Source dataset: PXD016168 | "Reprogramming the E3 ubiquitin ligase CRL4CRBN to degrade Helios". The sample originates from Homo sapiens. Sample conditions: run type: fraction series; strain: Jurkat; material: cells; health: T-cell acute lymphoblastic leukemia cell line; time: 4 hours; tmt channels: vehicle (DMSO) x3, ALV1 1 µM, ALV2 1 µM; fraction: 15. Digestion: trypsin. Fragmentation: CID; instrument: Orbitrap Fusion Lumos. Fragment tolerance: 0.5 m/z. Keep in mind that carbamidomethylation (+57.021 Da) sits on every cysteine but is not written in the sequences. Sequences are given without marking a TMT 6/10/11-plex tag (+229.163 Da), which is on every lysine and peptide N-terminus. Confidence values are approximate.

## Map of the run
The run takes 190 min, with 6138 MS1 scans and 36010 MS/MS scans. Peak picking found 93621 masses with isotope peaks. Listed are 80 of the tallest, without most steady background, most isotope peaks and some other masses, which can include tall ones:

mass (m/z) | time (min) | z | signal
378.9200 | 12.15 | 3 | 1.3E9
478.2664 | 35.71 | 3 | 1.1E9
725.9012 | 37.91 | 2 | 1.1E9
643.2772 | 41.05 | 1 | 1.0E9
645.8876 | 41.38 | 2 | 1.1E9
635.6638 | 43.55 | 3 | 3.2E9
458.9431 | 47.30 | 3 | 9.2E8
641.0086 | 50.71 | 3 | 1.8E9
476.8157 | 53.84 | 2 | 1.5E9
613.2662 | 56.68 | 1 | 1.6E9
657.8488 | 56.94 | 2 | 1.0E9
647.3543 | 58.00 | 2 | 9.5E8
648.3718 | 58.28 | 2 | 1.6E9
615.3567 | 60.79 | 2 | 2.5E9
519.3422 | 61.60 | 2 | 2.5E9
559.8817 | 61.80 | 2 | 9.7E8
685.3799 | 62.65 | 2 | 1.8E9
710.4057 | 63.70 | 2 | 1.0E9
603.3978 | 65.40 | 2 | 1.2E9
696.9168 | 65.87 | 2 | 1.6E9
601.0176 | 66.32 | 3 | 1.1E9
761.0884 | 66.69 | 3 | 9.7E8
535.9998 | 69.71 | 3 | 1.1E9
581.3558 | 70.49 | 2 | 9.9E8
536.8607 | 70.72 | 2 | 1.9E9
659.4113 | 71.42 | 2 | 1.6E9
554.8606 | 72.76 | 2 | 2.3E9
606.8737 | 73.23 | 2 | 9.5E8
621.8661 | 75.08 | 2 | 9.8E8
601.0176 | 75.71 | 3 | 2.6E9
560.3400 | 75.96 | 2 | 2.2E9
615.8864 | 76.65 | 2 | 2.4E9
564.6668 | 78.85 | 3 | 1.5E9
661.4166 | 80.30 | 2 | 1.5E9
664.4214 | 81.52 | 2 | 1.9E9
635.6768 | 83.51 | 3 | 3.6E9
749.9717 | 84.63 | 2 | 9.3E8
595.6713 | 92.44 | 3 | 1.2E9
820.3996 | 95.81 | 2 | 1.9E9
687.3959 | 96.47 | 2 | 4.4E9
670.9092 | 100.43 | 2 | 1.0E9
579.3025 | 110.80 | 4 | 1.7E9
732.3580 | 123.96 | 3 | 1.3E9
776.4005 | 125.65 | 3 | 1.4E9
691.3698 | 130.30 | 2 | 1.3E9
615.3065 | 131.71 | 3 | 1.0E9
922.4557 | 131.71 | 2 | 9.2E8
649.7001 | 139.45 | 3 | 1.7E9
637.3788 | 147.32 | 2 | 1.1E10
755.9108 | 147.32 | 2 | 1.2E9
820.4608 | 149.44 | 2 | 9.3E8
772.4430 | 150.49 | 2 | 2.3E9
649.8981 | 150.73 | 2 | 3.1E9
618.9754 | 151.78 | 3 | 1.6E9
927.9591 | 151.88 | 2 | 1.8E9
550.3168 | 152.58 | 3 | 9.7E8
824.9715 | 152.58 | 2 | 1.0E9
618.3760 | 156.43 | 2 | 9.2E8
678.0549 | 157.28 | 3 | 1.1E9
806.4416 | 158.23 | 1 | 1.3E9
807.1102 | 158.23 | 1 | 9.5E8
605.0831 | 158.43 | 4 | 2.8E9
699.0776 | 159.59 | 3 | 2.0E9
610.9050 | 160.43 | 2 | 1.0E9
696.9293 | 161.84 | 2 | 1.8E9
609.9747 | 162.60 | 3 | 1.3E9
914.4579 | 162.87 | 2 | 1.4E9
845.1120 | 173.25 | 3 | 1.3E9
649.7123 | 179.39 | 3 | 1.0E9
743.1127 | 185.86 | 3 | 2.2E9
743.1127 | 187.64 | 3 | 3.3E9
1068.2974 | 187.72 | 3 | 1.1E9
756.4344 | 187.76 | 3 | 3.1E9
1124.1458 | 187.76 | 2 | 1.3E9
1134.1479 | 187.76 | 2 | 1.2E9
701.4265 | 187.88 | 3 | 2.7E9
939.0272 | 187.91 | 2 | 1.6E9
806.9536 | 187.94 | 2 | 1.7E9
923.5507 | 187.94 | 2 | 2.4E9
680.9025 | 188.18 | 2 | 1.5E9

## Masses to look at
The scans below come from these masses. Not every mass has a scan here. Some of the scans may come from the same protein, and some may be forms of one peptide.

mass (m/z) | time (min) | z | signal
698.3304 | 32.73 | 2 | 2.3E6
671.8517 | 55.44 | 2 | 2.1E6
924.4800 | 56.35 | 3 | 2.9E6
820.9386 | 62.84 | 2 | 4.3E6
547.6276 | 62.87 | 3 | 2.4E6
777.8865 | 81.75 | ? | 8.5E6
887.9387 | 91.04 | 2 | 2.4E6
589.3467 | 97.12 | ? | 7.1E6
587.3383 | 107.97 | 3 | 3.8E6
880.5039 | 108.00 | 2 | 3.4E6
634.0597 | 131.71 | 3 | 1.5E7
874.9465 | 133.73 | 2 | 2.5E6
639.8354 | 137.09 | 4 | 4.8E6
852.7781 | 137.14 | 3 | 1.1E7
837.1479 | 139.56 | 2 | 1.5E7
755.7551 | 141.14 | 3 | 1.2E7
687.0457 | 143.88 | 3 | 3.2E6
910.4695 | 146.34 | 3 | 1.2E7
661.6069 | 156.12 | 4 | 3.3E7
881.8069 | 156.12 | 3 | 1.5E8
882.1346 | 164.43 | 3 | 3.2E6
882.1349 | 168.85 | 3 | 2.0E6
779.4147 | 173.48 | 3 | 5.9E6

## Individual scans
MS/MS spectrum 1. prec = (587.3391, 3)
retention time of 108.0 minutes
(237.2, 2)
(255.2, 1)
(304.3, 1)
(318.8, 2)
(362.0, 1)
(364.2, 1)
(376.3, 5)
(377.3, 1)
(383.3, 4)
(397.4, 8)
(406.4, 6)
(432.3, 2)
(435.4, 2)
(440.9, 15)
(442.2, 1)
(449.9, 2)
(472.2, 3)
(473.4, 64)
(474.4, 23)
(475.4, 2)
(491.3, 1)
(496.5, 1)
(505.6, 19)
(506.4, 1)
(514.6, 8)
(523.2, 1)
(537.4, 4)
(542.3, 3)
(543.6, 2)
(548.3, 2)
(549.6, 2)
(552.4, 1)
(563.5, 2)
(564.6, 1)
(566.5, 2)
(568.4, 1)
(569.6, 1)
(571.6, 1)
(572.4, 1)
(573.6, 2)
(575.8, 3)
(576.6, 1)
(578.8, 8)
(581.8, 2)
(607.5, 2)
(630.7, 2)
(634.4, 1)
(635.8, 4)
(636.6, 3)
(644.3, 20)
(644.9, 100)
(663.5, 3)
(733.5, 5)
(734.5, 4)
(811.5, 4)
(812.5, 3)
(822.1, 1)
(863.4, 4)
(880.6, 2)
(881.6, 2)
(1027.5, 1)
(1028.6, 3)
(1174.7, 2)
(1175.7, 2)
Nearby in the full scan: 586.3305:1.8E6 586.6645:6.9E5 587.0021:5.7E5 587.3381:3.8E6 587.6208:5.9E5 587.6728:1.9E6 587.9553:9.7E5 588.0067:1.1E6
Candidate: TPNPTASEFIPK, probability 99%
Interpreted peaks: {"y2²⁺": 237.2, "y1": 376.3, "y1 M+1": 377.3, "b6-H2O²⁺": 397.4, "b6²⁺": 406.4, "b7-H2O²⁺": 440.9, "y2": 473.4, "y2 M+1": 474.4, "b8-H2O²⁺": 505.6, "b8²⁺": 514.6, "b3": 542.3, "b9-H2O²⁺": 578.8, "b10²⁺": 644.3, "y4": 733.5, "b6": 811.5, "b6 M+1": 812.5, "b8": 1027.5, "b9": 1174.7, "b9 M+1": 1175.7}

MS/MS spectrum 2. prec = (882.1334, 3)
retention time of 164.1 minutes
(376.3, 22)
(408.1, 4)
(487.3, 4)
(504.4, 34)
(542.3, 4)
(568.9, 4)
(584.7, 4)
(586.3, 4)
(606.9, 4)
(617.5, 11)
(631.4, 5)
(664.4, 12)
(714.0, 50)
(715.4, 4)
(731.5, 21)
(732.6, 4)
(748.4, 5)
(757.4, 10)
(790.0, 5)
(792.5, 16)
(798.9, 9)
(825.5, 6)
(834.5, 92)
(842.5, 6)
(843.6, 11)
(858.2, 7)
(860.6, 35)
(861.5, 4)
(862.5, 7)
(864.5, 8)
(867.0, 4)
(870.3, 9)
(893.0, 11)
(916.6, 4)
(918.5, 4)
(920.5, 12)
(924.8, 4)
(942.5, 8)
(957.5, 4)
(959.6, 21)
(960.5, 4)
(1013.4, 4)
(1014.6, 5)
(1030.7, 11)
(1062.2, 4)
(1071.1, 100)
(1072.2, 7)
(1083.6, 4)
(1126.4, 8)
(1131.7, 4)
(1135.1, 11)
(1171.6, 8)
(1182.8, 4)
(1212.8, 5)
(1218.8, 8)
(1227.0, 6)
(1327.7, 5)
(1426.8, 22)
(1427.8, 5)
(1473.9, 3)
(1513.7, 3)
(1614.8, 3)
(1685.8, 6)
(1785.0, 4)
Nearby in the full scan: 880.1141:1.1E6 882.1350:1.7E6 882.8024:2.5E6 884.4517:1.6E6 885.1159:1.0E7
Candidate: YAGSALQYEDVSTAVQ[Deamidated]NLQK, probability 85% / YAGSALQYEDVSTAVQN[Deamidated]LQK, probability 10%
The site of the modification is ambiguous.
Interpreted peaks (best match): {"y1": 376.3, "y2-NH3": 487.3, "y2": 504.4, "y3": 617.5, "b10²⁺": 664.4, "b11²⁺": 714.0, "y4": 731.5, "y4 M+1": 732.6, "b12-H2O²⁺": 748.4, "b12²⁺": 757.4, "b6": 792.5, "b13-H2O²⁺": 798.9, "b14-H2O²⁺": 834.5, "y5-H2O": 842.5, "b14²⁺": 843.6, "y5": 860.6, "y5 M+1": 861.5, "b15²⁺": 893.0, "b7": 920.5, "y6-NH3": 942.5, "b16²⁺": 957.5, "y6": 959.6, "y6 M+1": 960.5, "b17²⁺": 1014.6, "y7": 1030.7, "b18-H2O²⁺": 1062.2, "b18²⁺": 1071.1, "b8": 1083.6, "y19²⁺ or b19-H2O²⁺": 1126.4, "y8": 1131.7, "b19²⁺": 1135.1, "b9": 1212.8, "y9": 1218.8, "b10": 1327.7, "b11": 1426.8, "b11 M+1": 1427.8, "b12": 1513.7, "b13": 1614.8, "b14": 1685.8, "b15": 1785.0}

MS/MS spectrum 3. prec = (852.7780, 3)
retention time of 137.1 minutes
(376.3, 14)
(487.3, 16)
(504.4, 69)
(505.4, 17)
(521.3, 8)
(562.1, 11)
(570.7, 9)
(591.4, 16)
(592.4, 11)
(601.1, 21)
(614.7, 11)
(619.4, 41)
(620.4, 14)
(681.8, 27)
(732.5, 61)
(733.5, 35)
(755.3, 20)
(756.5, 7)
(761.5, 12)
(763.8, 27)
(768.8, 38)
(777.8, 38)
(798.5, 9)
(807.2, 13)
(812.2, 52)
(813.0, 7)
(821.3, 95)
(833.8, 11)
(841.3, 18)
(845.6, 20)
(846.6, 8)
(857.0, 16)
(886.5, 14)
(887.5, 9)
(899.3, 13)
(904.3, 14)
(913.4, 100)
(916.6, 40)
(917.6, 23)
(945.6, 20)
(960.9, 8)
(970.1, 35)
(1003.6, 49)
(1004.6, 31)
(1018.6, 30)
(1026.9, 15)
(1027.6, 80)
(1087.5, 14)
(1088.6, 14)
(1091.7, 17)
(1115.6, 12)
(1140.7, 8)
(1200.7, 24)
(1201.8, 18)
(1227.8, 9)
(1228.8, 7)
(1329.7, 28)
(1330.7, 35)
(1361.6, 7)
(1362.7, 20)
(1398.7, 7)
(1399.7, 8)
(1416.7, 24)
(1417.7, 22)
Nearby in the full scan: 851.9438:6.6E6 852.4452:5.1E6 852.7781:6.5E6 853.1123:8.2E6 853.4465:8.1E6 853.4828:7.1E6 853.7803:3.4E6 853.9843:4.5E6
Candidate: YQAYMSNLESHSAILDQK, probability 99%
Interpreted peaks: {"y1": 376.3, "y2-NH3 or b6²⁺": 487.3, "y2": 504.4, "y2 M+1": 505.4, "b2": 521.3, "y9²⁺": 614.7, "y3": 619.4, "y3 M+1": 620.4, "y4": 732.5, "y4 M+1": 733.5, "b4": 755.3, "b4 M+1": 756.5, "b11²⁺": 777.8, "b12²⁺": 821.3, "y5": 845.6, "y5 M+1": 846.6, "b5": 886.5, "b5 M+1": 887.5, "b14²⁺": 913.4, "y6": 916.6, "y6 M+1": 917.6, "y7": 1003.6, "y7 M+1": 1004.6, "y16²⁺": 1018.6, "b16²⁺": 1026.9, "b7": 1087.5, "y8": 1140.7, "b8": 1200.7, "b8 M+1": 1201.8, "y9": 1227.8, "y9 M+1": 1228.8, "b9": 1329.7, "b10-H2O": 1398.7, "b10-NH3": 1399.7, "b10": 1416.7, "b10 M+1": 1417.7}

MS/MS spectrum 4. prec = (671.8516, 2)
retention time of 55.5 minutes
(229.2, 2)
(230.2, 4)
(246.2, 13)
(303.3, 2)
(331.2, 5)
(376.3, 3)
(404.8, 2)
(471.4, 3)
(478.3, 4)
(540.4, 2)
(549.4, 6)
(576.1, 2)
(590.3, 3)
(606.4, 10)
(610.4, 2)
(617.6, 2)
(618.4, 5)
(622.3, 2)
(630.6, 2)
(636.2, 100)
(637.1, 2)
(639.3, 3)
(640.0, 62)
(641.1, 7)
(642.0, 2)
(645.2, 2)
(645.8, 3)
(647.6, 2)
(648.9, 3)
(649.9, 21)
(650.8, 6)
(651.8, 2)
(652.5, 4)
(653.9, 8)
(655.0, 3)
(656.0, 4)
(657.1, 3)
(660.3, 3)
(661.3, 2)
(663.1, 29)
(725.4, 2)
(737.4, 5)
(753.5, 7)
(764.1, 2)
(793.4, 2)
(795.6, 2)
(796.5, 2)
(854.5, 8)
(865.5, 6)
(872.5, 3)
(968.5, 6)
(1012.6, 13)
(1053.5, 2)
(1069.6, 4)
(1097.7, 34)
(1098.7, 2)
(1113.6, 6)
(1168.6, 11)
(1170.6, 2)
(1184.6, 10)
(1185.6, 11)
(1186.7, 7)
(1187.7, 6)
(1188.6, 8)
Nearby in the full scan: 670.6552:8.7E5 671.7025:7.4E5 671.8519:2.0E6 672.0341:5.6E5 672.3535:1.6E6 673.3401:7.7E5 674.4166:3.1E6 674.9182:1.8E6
Candidate: TFQFTNEAR, probability 99%
Interpreted peaks: {"y2": 246.2, "b1": 331.2, "y4-H2O": 471.4, "b2": 478.3, "y5": 590.3, "b3": 606.4, "p-H2O²⁺": 663.1, "y6": 737.4, "b4": 753.5, "b5": 854.5, "y7": 865.5, "b6": 968.5, "y8": 1012.6, "a7": 1069.6, "b7": 1097.7, "b7 M+1": 1098.7, "b8": 1168.6}

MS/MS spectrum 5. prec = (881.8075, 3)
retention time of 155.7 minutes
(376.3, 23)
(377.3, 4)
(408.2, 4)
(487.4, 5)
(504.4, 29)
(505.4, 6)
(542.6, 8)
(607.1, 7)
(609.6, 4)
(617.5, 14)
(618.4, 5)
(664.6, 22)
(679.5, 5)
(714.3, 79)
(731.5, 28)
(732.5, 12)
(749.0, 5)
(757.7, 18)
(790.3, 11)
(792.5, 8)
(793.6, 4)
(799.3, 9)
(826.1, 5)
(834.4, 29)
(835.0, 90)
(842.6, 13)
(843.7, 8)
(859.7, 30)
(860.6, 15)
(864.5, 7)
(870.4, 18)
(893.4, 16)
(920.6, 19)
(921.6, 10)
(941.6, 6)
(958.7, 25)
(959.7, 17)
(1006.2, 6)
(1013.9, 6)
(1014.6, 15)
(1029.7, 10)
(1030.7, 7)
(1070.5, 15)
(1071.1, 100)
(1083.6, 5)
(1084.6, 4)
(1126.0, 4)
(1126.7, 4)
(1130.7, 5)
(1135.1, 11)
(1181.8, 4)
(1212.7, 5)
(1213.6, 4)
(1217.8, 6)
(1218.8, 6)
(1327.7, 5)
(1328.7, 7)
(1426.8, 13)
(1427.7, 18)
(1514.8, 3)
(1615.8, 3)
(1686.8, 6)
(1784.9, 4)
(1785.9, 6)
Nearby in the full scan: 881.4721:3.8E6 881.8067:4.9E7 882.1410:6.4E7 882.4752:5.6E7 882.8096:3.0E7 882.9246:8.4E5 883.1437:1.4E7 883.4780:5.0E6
Compared with scan 2, the neutral mass is about 0.98 Da lighter. The peaks in common include that scan's b11²⁺, b12²⁺, b15, b15²⁺, y1, y2, y3 and y4.
Candidate: YAGSALQYEDVSTAVQNLQK, probability 99%
Interpreted peaks: {"y1": 376.3, "y1 M+1": 377.3, "y2-NH3": 487.4, "y2": 504.4, "y2 M+1": 505.4, "y9²⁺": 609.6, "y3": 617.5, "y3 M+1": 618.4, "b10²⁺": 664.6, "b5": 679.5, "b11²⁺": 714.3, "y4": 731.5, "y4 M+1": 732.5, "b12²⁺": 757.7, "b6": 792.5, "b6 M+1": 793.6, "y5-NH3": 842.6, "y5": 859.7, "y5 M+1": 860.6, "b15²⁺": 893.4, "b7": 920.6, "b7 M+1": 921.6, "y6-NH3": 941.6, "y6": 958.7, "y6 M+1": 959.7, "y7": 1029.7, "y7 M+1": 1030.7, "b18²⁺": 1070.5, "b8": 1083.6, "b8 M+1": 1084.6, "y8": 1130.7, "b9": 1212.7, "b9 M+1": 1213.6, "y9": 1217.8, "y9 M+1": 1218.8, "b10": 1327.7, "b11": 1426.8, "b15": 1784.9}

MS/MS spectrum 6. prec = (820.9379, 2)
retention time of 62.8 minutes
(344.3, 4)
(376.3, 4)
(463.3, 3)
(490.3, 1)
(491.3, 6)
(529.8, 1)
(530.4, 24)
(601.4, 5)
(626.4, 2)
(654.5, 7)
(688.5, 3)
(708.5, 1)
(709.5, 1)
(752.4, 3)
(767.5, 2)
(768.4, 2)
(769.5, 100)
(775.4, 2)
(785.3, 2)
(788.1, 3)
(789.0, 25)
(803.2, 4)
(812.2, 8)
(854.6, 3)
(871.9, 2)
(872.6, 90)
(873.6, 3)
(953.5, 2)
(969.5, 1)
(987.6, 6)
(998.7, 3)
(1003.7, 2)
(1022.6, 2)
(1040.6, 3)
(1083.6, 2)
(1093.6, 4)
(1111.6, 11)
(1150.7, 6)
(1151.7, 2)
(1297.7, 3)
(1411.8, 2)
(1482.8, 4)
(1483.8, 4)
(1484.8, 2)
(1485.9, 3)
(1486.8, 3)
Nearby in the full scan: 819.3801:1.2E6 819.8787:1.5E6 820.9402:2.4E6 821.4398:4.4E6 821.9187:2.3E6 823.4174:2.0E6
Candidate: NFYDPSSAPGK, probability 99%
Interpreted peaks: {"b1": 344.3, "y1": 376.3, "a2": 463.3, "b2": 491.3, "y3": 530.4, "y4": 601.4, "a3": 626.4, "b3": 654.5, "y5": 688.5, "b4-NH3": 752.4, "b4": 769.5, "p-H2O²⁺": 812.2, "y7-H2O": 854.6, "y7": 872.6, "y7 M+1": 873.6, "b6": 953.5, "y8": 987.6, "b7-H2O": 1022.6, "b7": 1040.6, "a8": 1083.6, "b8-H2O": 1093.6, "b8": 1111.6, "y9": 1150.7, "y9 M+1": 1151.7, "y10": 1297.7}

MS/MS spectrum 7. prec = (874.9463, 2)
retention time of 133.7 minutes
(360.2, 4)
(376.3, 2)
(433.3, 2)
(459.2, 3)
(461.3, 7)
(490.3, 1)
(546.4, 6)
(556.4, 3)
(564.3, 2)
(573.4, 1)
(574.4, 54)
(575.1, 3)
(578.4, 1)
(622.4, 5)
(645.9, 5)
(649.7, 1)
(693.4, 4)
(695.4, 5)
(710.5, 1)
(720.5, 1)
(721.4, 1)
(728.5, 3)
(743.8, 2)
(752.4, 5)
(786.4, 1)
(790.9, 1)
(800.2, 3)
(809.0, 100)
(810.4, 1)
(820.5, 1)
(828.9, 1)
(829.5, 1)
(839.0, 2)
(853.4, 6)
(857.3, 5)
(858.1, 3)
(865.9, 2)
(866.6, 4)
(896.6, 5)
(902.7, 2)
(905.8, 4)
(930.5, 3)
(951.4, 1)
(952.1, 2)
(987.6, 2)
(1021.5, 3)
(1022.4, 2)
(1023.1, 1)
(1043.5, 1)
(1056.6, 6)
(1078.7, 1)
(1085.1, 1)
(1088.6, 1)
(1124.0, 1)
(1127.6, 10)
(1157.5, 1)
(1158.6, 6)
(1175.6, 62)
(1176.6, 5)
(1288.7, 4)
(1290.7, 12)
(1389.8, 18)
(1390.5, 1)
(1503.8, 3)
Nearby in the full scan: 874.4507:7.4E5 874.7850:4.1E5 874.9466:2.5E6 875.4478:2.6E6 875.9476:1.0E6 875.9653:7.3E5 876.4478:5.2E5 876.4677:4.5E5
Candidate: GSSLPGPACAYVNLN, probability 99%
Interpreted peaks: {"y3": 360.2, "y4": 459.2, "b3": 461.3, "a4": 546.4, "b4-H2O": 556.4, "b4": 574.4, "y5": 622.4, "y6": 693.4, "b6": 728.5, "y7": 853.4, "b8": 896.6, "y9": 1021.5, "y9 M+1": 1022.4, "b9": 1056.6, "b10": 1127.6, "y11-NH3": 1158.6, "y11": 1175.6, "y11 M+1": 1176.6, "y12": 1288.7, "b11": 1290.7, "b12": 1389.8, "b13": 1503.8}

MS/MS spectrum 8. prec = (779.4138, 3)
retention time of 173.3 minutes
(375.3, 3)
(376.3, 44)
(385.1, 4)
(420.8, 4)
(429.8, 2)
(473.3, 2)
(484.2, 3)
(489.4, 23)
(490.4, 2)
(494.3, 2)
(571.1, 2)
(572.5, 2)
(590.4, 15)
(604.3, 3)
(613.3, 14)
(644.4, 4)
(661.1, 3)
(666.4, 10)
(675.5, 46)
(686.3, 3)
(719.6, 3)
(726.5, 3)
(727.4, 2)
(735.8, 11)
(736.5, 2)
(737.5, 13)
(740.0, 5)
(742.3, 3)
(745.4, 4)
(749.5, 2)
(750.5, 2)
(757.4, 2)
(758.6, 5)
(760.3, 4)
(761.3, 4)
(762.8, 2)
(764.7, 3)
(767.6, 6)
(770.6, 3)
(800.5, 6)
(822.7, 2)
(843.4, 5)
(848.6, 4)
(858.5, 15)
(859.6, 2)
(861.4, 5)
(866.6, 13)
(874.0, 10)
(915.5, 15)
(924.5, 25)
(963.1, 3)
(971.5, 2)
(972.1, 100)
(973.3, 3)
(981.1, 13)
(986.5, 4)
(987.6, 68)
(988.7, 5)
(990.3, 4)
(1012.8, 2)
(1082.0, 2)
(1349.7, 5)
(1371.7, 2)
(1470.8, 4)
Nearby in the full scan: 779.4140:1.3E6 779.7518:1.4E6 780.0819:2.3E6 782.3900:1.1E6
Candidate: GDLETLQ[Deamidated]PGDDVEFTIK, probability 99%
Interpreted peaks: {"y1": 376.3, "y2": 489.4, "y2 M+1": 490.4, "y3": 590.4, "b4": 644.4, "y10-H2O²⁺": 666.4, "y10²⁺": 675.5, "y4-H2O": 719.6, "b12²⁺": 735.8, "y4": 737.5, "y11²⁺": 740.0, "b5": 745.4, "b13²⁺": 800.5, "y5-H2O": 848.6, "b6": 858.5, "b6 M+1": 859.6, "y5": 866.6, "b14²⁺": 874.0, "b15-H2O²⁺": 915.5, "b15²⁺": 924.5, "b16-H2O²⁺": 972.1, "b16²⁺": 981.1, "b7": 987.6, "b7 M+1": 988.7, "y10": 1349.7, "b11": 1371.7, "b12": 1470.8}

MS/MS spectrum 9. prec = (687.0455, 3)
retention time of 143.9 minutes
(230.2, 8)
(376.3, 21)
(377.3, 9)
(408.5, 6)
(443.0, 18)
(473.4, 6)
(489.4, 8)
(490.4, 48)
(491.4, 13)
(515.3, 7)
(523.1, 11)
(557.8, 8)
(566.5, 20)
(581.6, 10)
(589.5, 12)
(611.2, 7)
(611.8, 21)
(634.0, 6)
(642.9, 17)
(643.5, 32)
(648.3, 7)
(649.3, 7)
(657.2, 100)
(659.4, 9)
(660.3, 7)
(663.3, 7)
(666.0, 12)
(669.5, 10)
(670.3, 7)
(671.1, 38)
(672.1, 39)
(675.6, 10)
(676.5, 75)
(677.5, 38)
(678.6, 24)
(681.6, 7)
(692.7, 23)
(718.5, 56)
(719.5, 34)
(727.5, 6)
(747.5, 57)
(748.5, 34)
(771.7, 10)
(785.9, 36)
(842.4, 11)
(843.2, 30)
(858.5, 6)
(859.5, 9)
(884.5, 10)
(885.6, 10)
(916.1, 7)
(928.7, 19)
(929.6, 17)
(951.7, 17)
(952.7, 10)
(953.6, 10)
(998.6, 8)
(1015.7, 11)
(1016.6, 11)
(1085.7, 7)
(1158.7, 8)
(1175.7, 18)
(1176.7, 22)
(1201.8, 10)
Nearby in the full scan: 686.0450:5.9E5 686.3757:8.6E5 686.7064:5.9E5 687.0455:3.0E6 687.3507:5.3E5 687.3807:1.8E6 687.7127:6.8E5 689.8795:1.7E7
Candidate: FLVEPISCHAWNK, probability 99%
Interpreted peaks: {"y1": 376.3, "y5²⁺": 443.0, "y2 or b2": 490.4, "y6²⁺": 523.1, "y7²⁺": 566.5, "b3": 589.5, "b9²⁺": 657.2, "y3-NH3": 659.4, "y9²⁺": 671.1, "y3": 676.5, "y3 M+1": 677.5, "b10²⁺": 692.7, "b4": 718.5, "b4 M+1": 719.5, "y4": 747.5, "y4 M+1": 748.5, "b12²⁺ or y12²⁺": 842.4, "y5": 884.5, "b6": 928.7, "b7": 1015.7, "b8": 1175.7}

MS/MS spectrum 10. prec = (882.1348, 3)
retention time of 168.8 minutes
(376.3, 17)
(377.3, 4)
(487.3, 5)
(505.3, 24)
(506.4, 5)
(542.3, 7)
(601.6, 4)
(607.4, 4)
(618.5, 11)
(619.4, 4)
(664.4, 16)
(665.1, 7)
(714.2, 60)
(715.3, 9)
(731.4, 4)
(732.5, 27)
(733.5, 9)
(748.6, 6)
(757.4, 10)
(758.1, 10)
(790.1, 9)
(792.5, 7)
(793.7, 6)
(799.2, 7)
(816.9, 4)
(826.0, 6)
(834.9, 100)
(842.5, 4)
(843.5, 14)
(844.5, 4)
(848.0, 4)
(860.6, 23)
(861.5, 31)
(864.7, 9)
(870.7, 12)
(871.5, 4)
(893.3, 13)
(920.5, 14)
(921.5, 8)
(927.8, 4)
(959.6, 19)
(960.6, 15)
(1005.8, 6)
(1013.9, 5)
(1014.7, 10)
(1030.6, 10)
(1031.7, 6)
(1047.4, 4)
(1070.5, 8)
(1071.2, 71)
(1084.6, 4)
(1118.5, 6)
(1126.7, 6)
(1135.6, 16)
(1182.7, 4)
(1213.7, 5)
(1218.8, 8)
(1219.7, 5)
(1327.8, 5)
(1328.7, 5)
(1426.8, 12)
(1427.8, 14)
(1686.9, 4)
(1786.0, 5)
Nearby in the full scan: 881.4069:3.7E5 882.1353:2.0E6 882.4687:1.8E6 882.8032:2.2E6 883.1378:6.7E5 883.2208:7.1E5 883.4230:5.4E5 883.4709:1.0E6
Same precursor as scan 2, but 5 min later. A modification may sit on another residue here, which would move the fragments between the two sites. The peaks in common include scan 2's b11²⁺, b12²⁺, b15²⁺, y1, y5, y6, y7 and y9.
Candidate: YAGSALQYEDVSTAVQNLQ[Deamidated]K, probability 98%
Interpreted peaks: {"y1": 376.3, "y1 M+1": 377.3, "y2-H2O": 487.3, "y2": 505.3, "y2 M+1": 506.4, "y3": 618.5, "y3 M+1": 619.4, "b10²⁺": 664.4, "b11²⁺": 714.2, "y4": 732.5, "y4 M+1": 733.5, "b12-H2O²⁺": 748.6, "b12²⁺": 757.4, "b6": 792.5, "b14-H2O²⁺": 834.9, "y5-H2O": 842.5, "b14²⁺ or y5-NH3": 843.5, "y5": 860.6, "b15²⁺": 893.3, "b7": 920.5, "b7 M+1": 921.5, "y6": 959.6, "y7": 1030.6, "y7 M+1": 1031.7, "y9": 1218.8, "y9 M+1": 1219.7, "b10": 1327.8, "b10 M+1": 1328.7, "b11": 1426.8, "b11 M+1": 1427.8}

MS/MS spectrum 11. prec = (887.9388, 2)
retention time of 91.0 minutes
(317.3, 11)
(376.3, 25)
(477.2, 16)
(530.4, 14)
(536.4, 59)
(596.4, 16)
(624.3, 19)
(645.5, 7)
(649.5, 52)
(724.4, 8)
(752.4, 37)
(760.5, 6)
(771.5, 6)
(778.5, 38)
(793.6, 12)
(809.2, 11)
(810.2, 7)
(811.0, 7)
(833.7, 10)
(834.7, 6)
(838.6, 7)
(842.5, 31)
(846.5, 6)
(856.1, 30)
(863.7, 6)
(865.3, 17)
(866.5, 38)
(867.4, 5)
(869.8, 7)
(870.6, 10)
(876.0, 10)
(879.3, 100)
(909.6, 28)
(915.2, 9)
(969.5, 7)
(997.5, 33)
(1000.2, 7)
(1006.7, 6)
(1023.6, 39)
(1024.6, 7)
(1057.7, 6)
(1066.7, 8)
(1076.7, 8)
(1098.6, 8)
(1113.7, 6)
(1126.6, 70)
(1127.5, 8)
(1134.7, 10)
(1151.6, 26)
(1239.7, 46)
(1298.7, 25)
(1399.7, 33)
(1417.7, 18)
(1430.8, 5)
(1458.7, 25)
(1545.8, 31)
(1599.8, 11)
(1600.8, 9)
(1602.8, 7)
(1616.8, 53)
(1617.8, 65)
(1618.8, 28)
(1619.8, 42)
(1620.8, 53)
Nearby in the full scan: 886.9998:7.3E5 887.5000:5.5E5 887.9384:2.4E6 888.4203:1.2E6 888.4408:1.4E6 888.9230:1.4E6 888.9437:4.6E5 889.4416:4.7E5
Candidate: SCFQNMEICK, probability 99%
Interpreted peaks: {"b1": 317.3, "y1": 376.3, "b2": 477.2, "y2": 536.4, "a3": 596.4, "b3": 624.3, "y3": 649.5, "a4": 724.4, "b4": 752.4, "y4-H2O": 760.5, "y4": 778.5, "a5": 838.6, "b5": 866.5, "b5 M+1": 867.4, "p-H2O²⁺": 879.3, "y5": 909.6, "a6": 969.5, "b6": 997.5, "y6-NH3": 1006.7, "y6": 1023.6, "y6 M+1": 1024.6, "a7": 1098.6, "b7": 1126.6, "b7 M+1": 1127.5, "y7-NH3": 1134.7, "y7": 1151.6, "b8": 1239.7, "y8": 1298.7, "b9": 1399.7, "y9": 1458.7}

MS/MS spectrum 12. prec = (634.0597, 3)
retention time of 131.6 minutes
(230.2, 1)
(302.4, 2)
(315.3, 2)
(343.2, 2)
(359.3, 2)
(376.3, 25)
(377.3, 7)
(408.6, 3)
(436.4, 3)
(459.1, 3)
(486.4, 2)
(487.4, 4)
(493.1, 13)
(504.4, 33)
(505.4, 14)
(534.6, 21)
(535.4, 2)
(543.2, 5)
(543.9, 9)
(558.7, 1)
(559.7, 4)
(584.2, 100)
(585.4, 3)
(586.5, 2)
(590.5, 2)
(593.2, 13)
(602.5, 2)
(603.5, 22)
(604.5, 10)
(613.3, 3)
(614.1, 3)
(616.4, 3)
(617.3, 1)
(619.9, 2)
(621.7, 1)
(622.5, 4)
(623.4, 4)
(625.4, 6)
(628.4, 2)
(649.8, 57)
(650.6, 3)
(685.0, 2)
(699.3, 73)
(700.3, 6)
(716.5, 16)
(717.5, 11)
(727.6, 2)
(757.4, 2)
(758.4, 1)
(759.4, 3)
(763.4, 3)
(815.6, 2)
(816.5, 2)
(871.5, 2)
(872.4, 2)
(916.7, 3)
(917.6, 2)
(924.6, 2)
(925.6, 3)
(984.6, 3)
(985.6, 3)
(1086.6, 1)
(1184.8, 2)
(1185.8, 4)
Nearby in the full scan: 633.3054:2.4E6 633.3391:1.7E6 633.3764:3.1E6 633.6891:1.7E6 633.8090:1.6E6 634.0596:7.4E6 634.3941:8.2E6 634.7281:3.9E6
Candidate: ITNAQNITVIVQK, probability 99%
Interpreted peaks: {"b1": 343.2, "y1": 376.3, "y1 M+1": 377.3, "y5²⁺": 408.6, "b6²⁺": 436.4, "y6²⁺": 459.1, "y2-H2O": 486.4, "y2-NH3": 487.4, "b7²⁺": 493.1, "y2": 504.4, "y2 M+1": 505.4, "b8-H2O²⁺": 534.6, "b9-H2O²⁺": 584.2, "b9²⁺": 593.2, "y3": 603.5, "y3 M+1": 604.5, "b10²⁺": 649.8, "b11²⁺": 699.3, "y4": 716.5, "y5": 815.6, "b6": 871.5, "y6": 916.7, "b7": 984.6, "b9": 1184.8}

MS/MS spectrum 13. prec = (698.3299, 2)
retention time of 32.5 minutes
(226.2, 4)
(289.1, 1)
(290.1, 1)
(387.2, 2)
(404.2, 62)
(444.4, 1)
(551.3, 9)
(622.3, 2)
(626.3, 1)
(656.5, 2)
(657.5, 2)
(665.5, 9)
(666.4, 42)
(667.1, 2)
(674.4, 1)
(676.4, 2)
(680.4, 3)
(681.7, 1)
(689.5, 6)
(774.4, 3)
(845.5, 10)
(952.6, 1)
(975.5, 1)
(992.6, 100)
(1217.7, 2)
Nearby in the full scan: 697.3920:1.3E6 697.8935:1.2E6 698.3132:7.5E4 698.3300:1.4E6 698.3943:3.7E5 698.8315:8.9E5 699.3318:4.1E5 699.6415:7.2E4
Candidate: SNTGGQAFPQC, probability 90%
Interpreted peaks: {"y3-NH3": 387.2, "y3": 404.2, "y4": 551.3, "p-H2O²⁺": 689.5, "b6": 774.4, "b7": 845.5, "b8-NH3": 975.5, "b8": 992.6, "b10": 1217.7}

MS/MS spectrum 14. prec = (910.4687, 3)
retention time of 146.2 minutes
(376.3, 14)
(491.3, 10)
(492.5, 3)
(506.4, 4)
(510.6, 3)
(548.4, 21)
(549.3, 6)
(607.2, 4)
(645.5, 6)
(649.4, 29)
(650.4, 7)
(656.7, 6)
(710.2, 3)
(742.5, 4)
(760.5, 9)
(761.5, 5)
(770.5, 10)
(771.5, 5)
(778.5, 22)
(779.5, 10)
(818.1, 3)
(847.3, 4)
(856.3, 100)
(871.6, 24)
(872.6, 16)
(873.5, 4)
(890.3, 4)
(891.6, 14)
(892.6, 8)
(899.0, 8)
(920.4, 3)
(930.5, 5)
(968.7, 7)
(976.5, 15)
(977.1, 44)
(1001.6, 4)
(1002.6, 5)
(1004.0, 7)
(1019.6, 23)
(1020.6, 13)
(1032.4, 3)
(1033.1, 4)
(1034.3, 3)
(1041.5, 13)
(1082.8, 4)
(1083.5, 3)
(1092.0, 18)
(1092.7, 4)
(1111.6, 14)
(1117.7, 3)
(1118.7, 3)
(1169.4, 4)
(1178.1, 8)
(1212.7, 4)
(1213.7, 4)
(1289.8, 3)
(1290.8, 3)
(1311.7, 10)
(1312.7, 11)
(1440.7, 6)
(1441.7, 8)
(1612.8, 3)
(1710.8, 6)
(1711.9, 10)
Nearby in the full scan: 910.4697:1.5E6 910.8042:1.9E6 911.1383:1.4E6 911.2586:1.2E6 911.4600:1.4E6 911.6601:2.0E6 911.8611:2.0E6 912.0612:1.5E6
Candidate: YLTYTPEDVEGNVQLETGDK, probability 99%
Interpreted peaks: {"y1": 376.3, "y2": 491.3, "y2 M+1": 492.5, "b2": 506.4, "y7²⁺": 510.6, "y3": 548.4, "y3 M+1": 549.3, "y10²⁺": 645.5, "y4": 649.4, "y4 M+1": 650.4, "y11²⁺": 710.2, "a4": 742.5, "y5-H2O": 760.5, "b4": 770.5, "b4 M+1": 771.5, "y5": 778.5, "y5 M+1": 779.5, "b13²⁺": 856.3, "b5": 871.6, "b5 M+1": 872.6, "y6": 891.6, "y6 M+1": 892.6, "b6": 968.7, "b15²⁺": 976.5, "y7-H2O": 1001.6, "y7-NH3": 1002.6, "y7": 1019.6, "y7 M+1": 1020.6, "b16²⁺": 1041.5, "b17²⁺": 1092.0, "b8": 1212.7, "y10": 1289.8, "y10 M+1": 1290.8, "b9": 1311.7, "b10": 1440.7, "b13": 1710.8}

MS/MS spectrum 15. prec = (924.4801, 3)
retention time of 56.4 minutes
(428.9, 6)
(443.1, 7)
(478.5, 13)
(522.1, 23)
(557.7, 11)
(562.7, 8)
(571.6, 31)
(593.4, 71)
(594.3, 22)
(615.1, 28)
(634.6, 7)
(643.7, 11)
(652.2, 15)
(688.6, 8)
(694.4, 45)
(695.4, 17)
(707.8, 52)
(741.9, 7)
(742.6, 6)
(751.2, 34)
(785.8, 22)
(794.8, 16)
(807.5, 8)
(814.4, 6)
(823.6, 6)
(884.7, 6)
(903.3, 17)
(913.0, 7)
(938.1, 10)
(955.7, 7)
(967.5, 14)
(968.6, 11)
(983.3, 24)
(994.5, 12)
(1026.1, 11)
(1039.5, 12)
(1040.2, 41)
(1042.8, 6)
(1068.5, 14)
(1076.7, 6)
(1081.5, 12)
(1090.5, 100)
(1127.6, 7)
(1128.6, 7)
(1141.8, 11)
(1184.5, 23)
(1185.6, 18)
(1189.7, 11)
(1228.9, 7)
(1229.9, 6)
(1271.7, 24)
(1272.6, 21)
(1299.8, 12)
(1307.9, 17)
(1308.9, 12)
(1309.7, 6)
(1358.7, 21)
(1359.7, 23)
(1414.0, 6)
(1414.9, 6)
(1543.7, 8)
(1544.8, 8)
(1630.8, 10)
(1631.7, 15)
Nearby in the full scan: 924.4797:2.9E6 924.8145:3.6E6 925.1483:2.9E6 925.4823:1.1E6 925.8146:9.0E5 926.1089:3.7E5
Candidate: TKPVASVSGQSSGCCITPTGYR, probability 99%
Interpreted peaks: {"b4²⁺": 443.1, "b5²⁺": 478.5, "b6²⁺": 522.1, "b7²⁺": 571.6, "y5": 593.4, "y5 M+1": 594.3, "b8²⁺": 615.1, "b9²⁺": 643.7, "b2": 688.6, "y6": 694.4, "y6 M+1": 695.4, "b10²⁺": 707.8, "b11-H2O²⁺": 741.9, "b11²⁺": 751.2, "b12-H2O²⁺ or b3": 785.8, "b12²⁺": 794.8, "y7": 807.5, "b4": 884.7, "b14²⁺": 903.3, "b5": 955.7, "y8": 967.5, "y8 M+1": 968.6, "b15²⁺": 983.3, "b16²⁺": 1039.5, "b6": 1042.8, "b17²⁺": 1090.5, "y9": 1127.6, "b7": 1141.8, "y10": 1184.5, "y10 M+1": 1185.6, "b8": 1228.9, "b8 M+1": 1229.9, "y11": 1271.7, "y11 M+1": 1272.6, "y12": 1358.7, "y12 M+1": 1359.7, "b10": 1414.0, "b10 M+1": 1414.9, "y14": 1543.7, "y14 M+1": 1544.8, "y15": 1630.8}

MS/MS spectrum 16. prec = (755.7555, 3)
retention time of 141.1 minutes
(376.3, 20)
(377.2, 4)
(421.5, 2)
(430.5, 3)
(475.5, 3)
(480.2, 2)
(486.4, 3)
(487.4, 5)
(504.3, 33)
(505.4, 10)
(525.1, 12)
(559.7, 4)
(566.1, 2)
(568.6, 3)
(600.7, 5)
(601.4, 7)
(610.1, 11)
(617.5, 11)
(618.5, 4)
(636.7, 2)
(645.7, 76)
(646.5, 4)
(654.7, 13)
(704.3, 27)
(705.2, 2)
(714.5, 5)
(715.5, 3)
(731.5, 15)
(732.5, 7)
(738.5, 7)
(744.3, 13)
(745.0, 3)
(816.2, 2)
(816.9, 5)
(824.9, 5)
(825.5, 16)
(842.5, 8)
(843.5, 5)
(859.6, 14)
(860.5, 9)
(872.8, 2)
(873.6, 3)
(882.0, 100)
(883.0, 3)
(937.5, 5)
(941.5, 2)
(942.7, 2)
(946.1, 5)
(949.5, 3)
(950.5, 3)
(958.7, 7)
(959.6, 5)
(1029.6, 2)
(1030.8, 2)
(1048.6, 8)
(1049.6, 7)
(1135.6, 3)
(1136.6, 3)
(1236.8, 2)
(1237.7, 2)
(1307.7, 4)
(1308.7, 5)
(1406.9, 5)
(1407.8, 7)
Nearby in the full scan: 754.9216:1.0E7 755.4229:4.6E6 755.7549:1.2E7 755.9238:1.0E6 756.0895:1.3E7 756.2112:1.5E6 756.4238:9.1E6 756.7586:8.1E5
Against scan 5, this peptide measures about 378.16 Da lighter. Recurring here: scan 5's y1, y2, y3, y4, y5, y6 and y7. Moved by the same mass, divided by the ion's charge: that scan's b10 to 949.5 (b6 here), b11 to 1048.6 (b7 here), b11²⁺ to 525.1 (b7²⁺ here), b15 to 1406.9 (b11 here), b15²⁺ to 704.3 (b11²⁺ here).
Candidate: ALQYEDVSTAVQNLQK, probability 99%
Interpreted peaks: {"y1": 376.3, "y1 M+1": 377.2, "y5²⁺": 430.5, "y2-H2O": 486.4, "y2-NH3": 487.4, "y2": 504.3, "y2 M+1": 505.4, "b7²⁺": 525.1, "y8²⁺": 566.1, "y3": 617.5, "y3 M+1": 618.5, "b10-H2O²⁺": 645.7, "b10²⁺": 654.7, "b11²⁺": 704.3, "y4-NH3": 714.5, "y4-NH3 M+1": 715.5, "y4": 731.5, "y4 M+1": 732.5, "b13²⁺": 824.9, "y5-NH3": 842.5, "y5-NH3 M+1": 843.5, "y5": 859.6, "y5 M+1": 860.5, "b14²⁺": 882.0, "b6": 949.5, "y6": 958.7, "y6 M+1": 959.6, "y7": 1029.6, "b7": 1048.6, "b8": 1135.6, "b9": 1236.8, "b10": 1307.7, "b11": 1406.9}

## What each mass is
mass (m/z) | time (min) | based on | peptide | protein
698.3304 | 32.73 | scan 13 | SNTGGQAFPQC | EEF2
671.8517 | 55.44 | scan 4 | TFQFTNEAR | CSDE1
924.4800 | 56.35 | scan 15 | TKPVASVSGQSSGCCITPTGYR | HIPK1
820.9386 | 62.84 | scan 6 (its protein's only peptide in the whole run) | NFYDPSSAPGK | DTX1 (rests on one peptide)
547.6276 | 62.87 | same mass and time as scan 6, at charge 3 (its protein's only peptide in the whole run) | NFYDPSSAPGK | DTX1 (rests on one peptide)
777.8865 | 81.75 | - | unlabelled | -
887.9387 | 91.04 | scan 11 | SCFQNMEICK | HIPK1 (or a close relative)
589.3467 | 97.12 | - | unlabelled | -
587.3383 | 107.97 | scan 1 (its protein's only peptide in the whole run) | TPNPTASEFIPK | PAN3 (rests on one peptide)
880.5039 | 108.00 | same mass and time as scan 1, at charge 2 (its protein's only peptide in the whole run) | TPNPTASEFIPK | PAN3 (rests on one peptide)
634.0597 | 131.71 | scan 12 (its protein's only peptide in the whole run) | ITNAQNITVIVQK | AP4E1 (rests on one peptide)
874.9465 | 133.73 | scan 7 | GSSLPGPACAYVNLN | IARS1
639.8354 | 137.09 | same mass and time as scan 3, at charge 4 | YQAYMSNLESHSAILDQK | NDC80
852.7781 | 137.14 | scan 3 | YQAYMSNLESHSAILDQK | NDC80
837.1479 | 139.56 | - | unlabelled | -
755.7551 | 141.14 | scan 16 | ALQYEDVSTAVQNLQK | VTA1
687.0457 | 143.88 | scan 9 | FLVEPISCHAWNK | ARPC1B
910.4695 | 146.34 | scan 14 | YLTYTPEDVEGNVQLETGDK | CSDE1
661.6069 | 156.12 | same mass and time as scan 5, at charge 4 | YAGSALQYEDVSTAVQNLQK | VTA1
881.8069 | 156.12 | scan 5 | YAGSALQYEDVSTAVQNLQK | VTA1
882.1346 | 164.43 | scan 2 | YAGSALQYEDVSTAVQ[Deamidated]NLQK (site uncertain) | VTA1
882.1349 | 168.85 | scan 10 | YAGSALQYEDVSTAVQNLQ[Deamidated]K | VTA1
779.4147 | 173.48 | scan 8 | GDLETLQ[Deamidated]PGDDVEFTIK | CSDE1

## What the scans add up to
- Scans 2, 5, 10 and 16: 2 peptides of Vacuolar protein sorting-associated protein VTA1 homolog (VTA1, Q9NP79). These scans cover residues 278-297 of its 307 residues.
- Scans 4, 8 and 14: 3 peptides of Cold shock domain-containing protein E1 (CSDE1, O75534). These scans cover residues 138-157, 218-234 and 340-348 of its 798 residues.
- Scans 11 and 15: 2 peptides of Homeodomain-interacting protein kinase 1 (HIPK1, Q86Z02). These scans cover residues 534-543 and 1011-1032 of its 1210 residues. 1 of the peptides could also come from a close relative.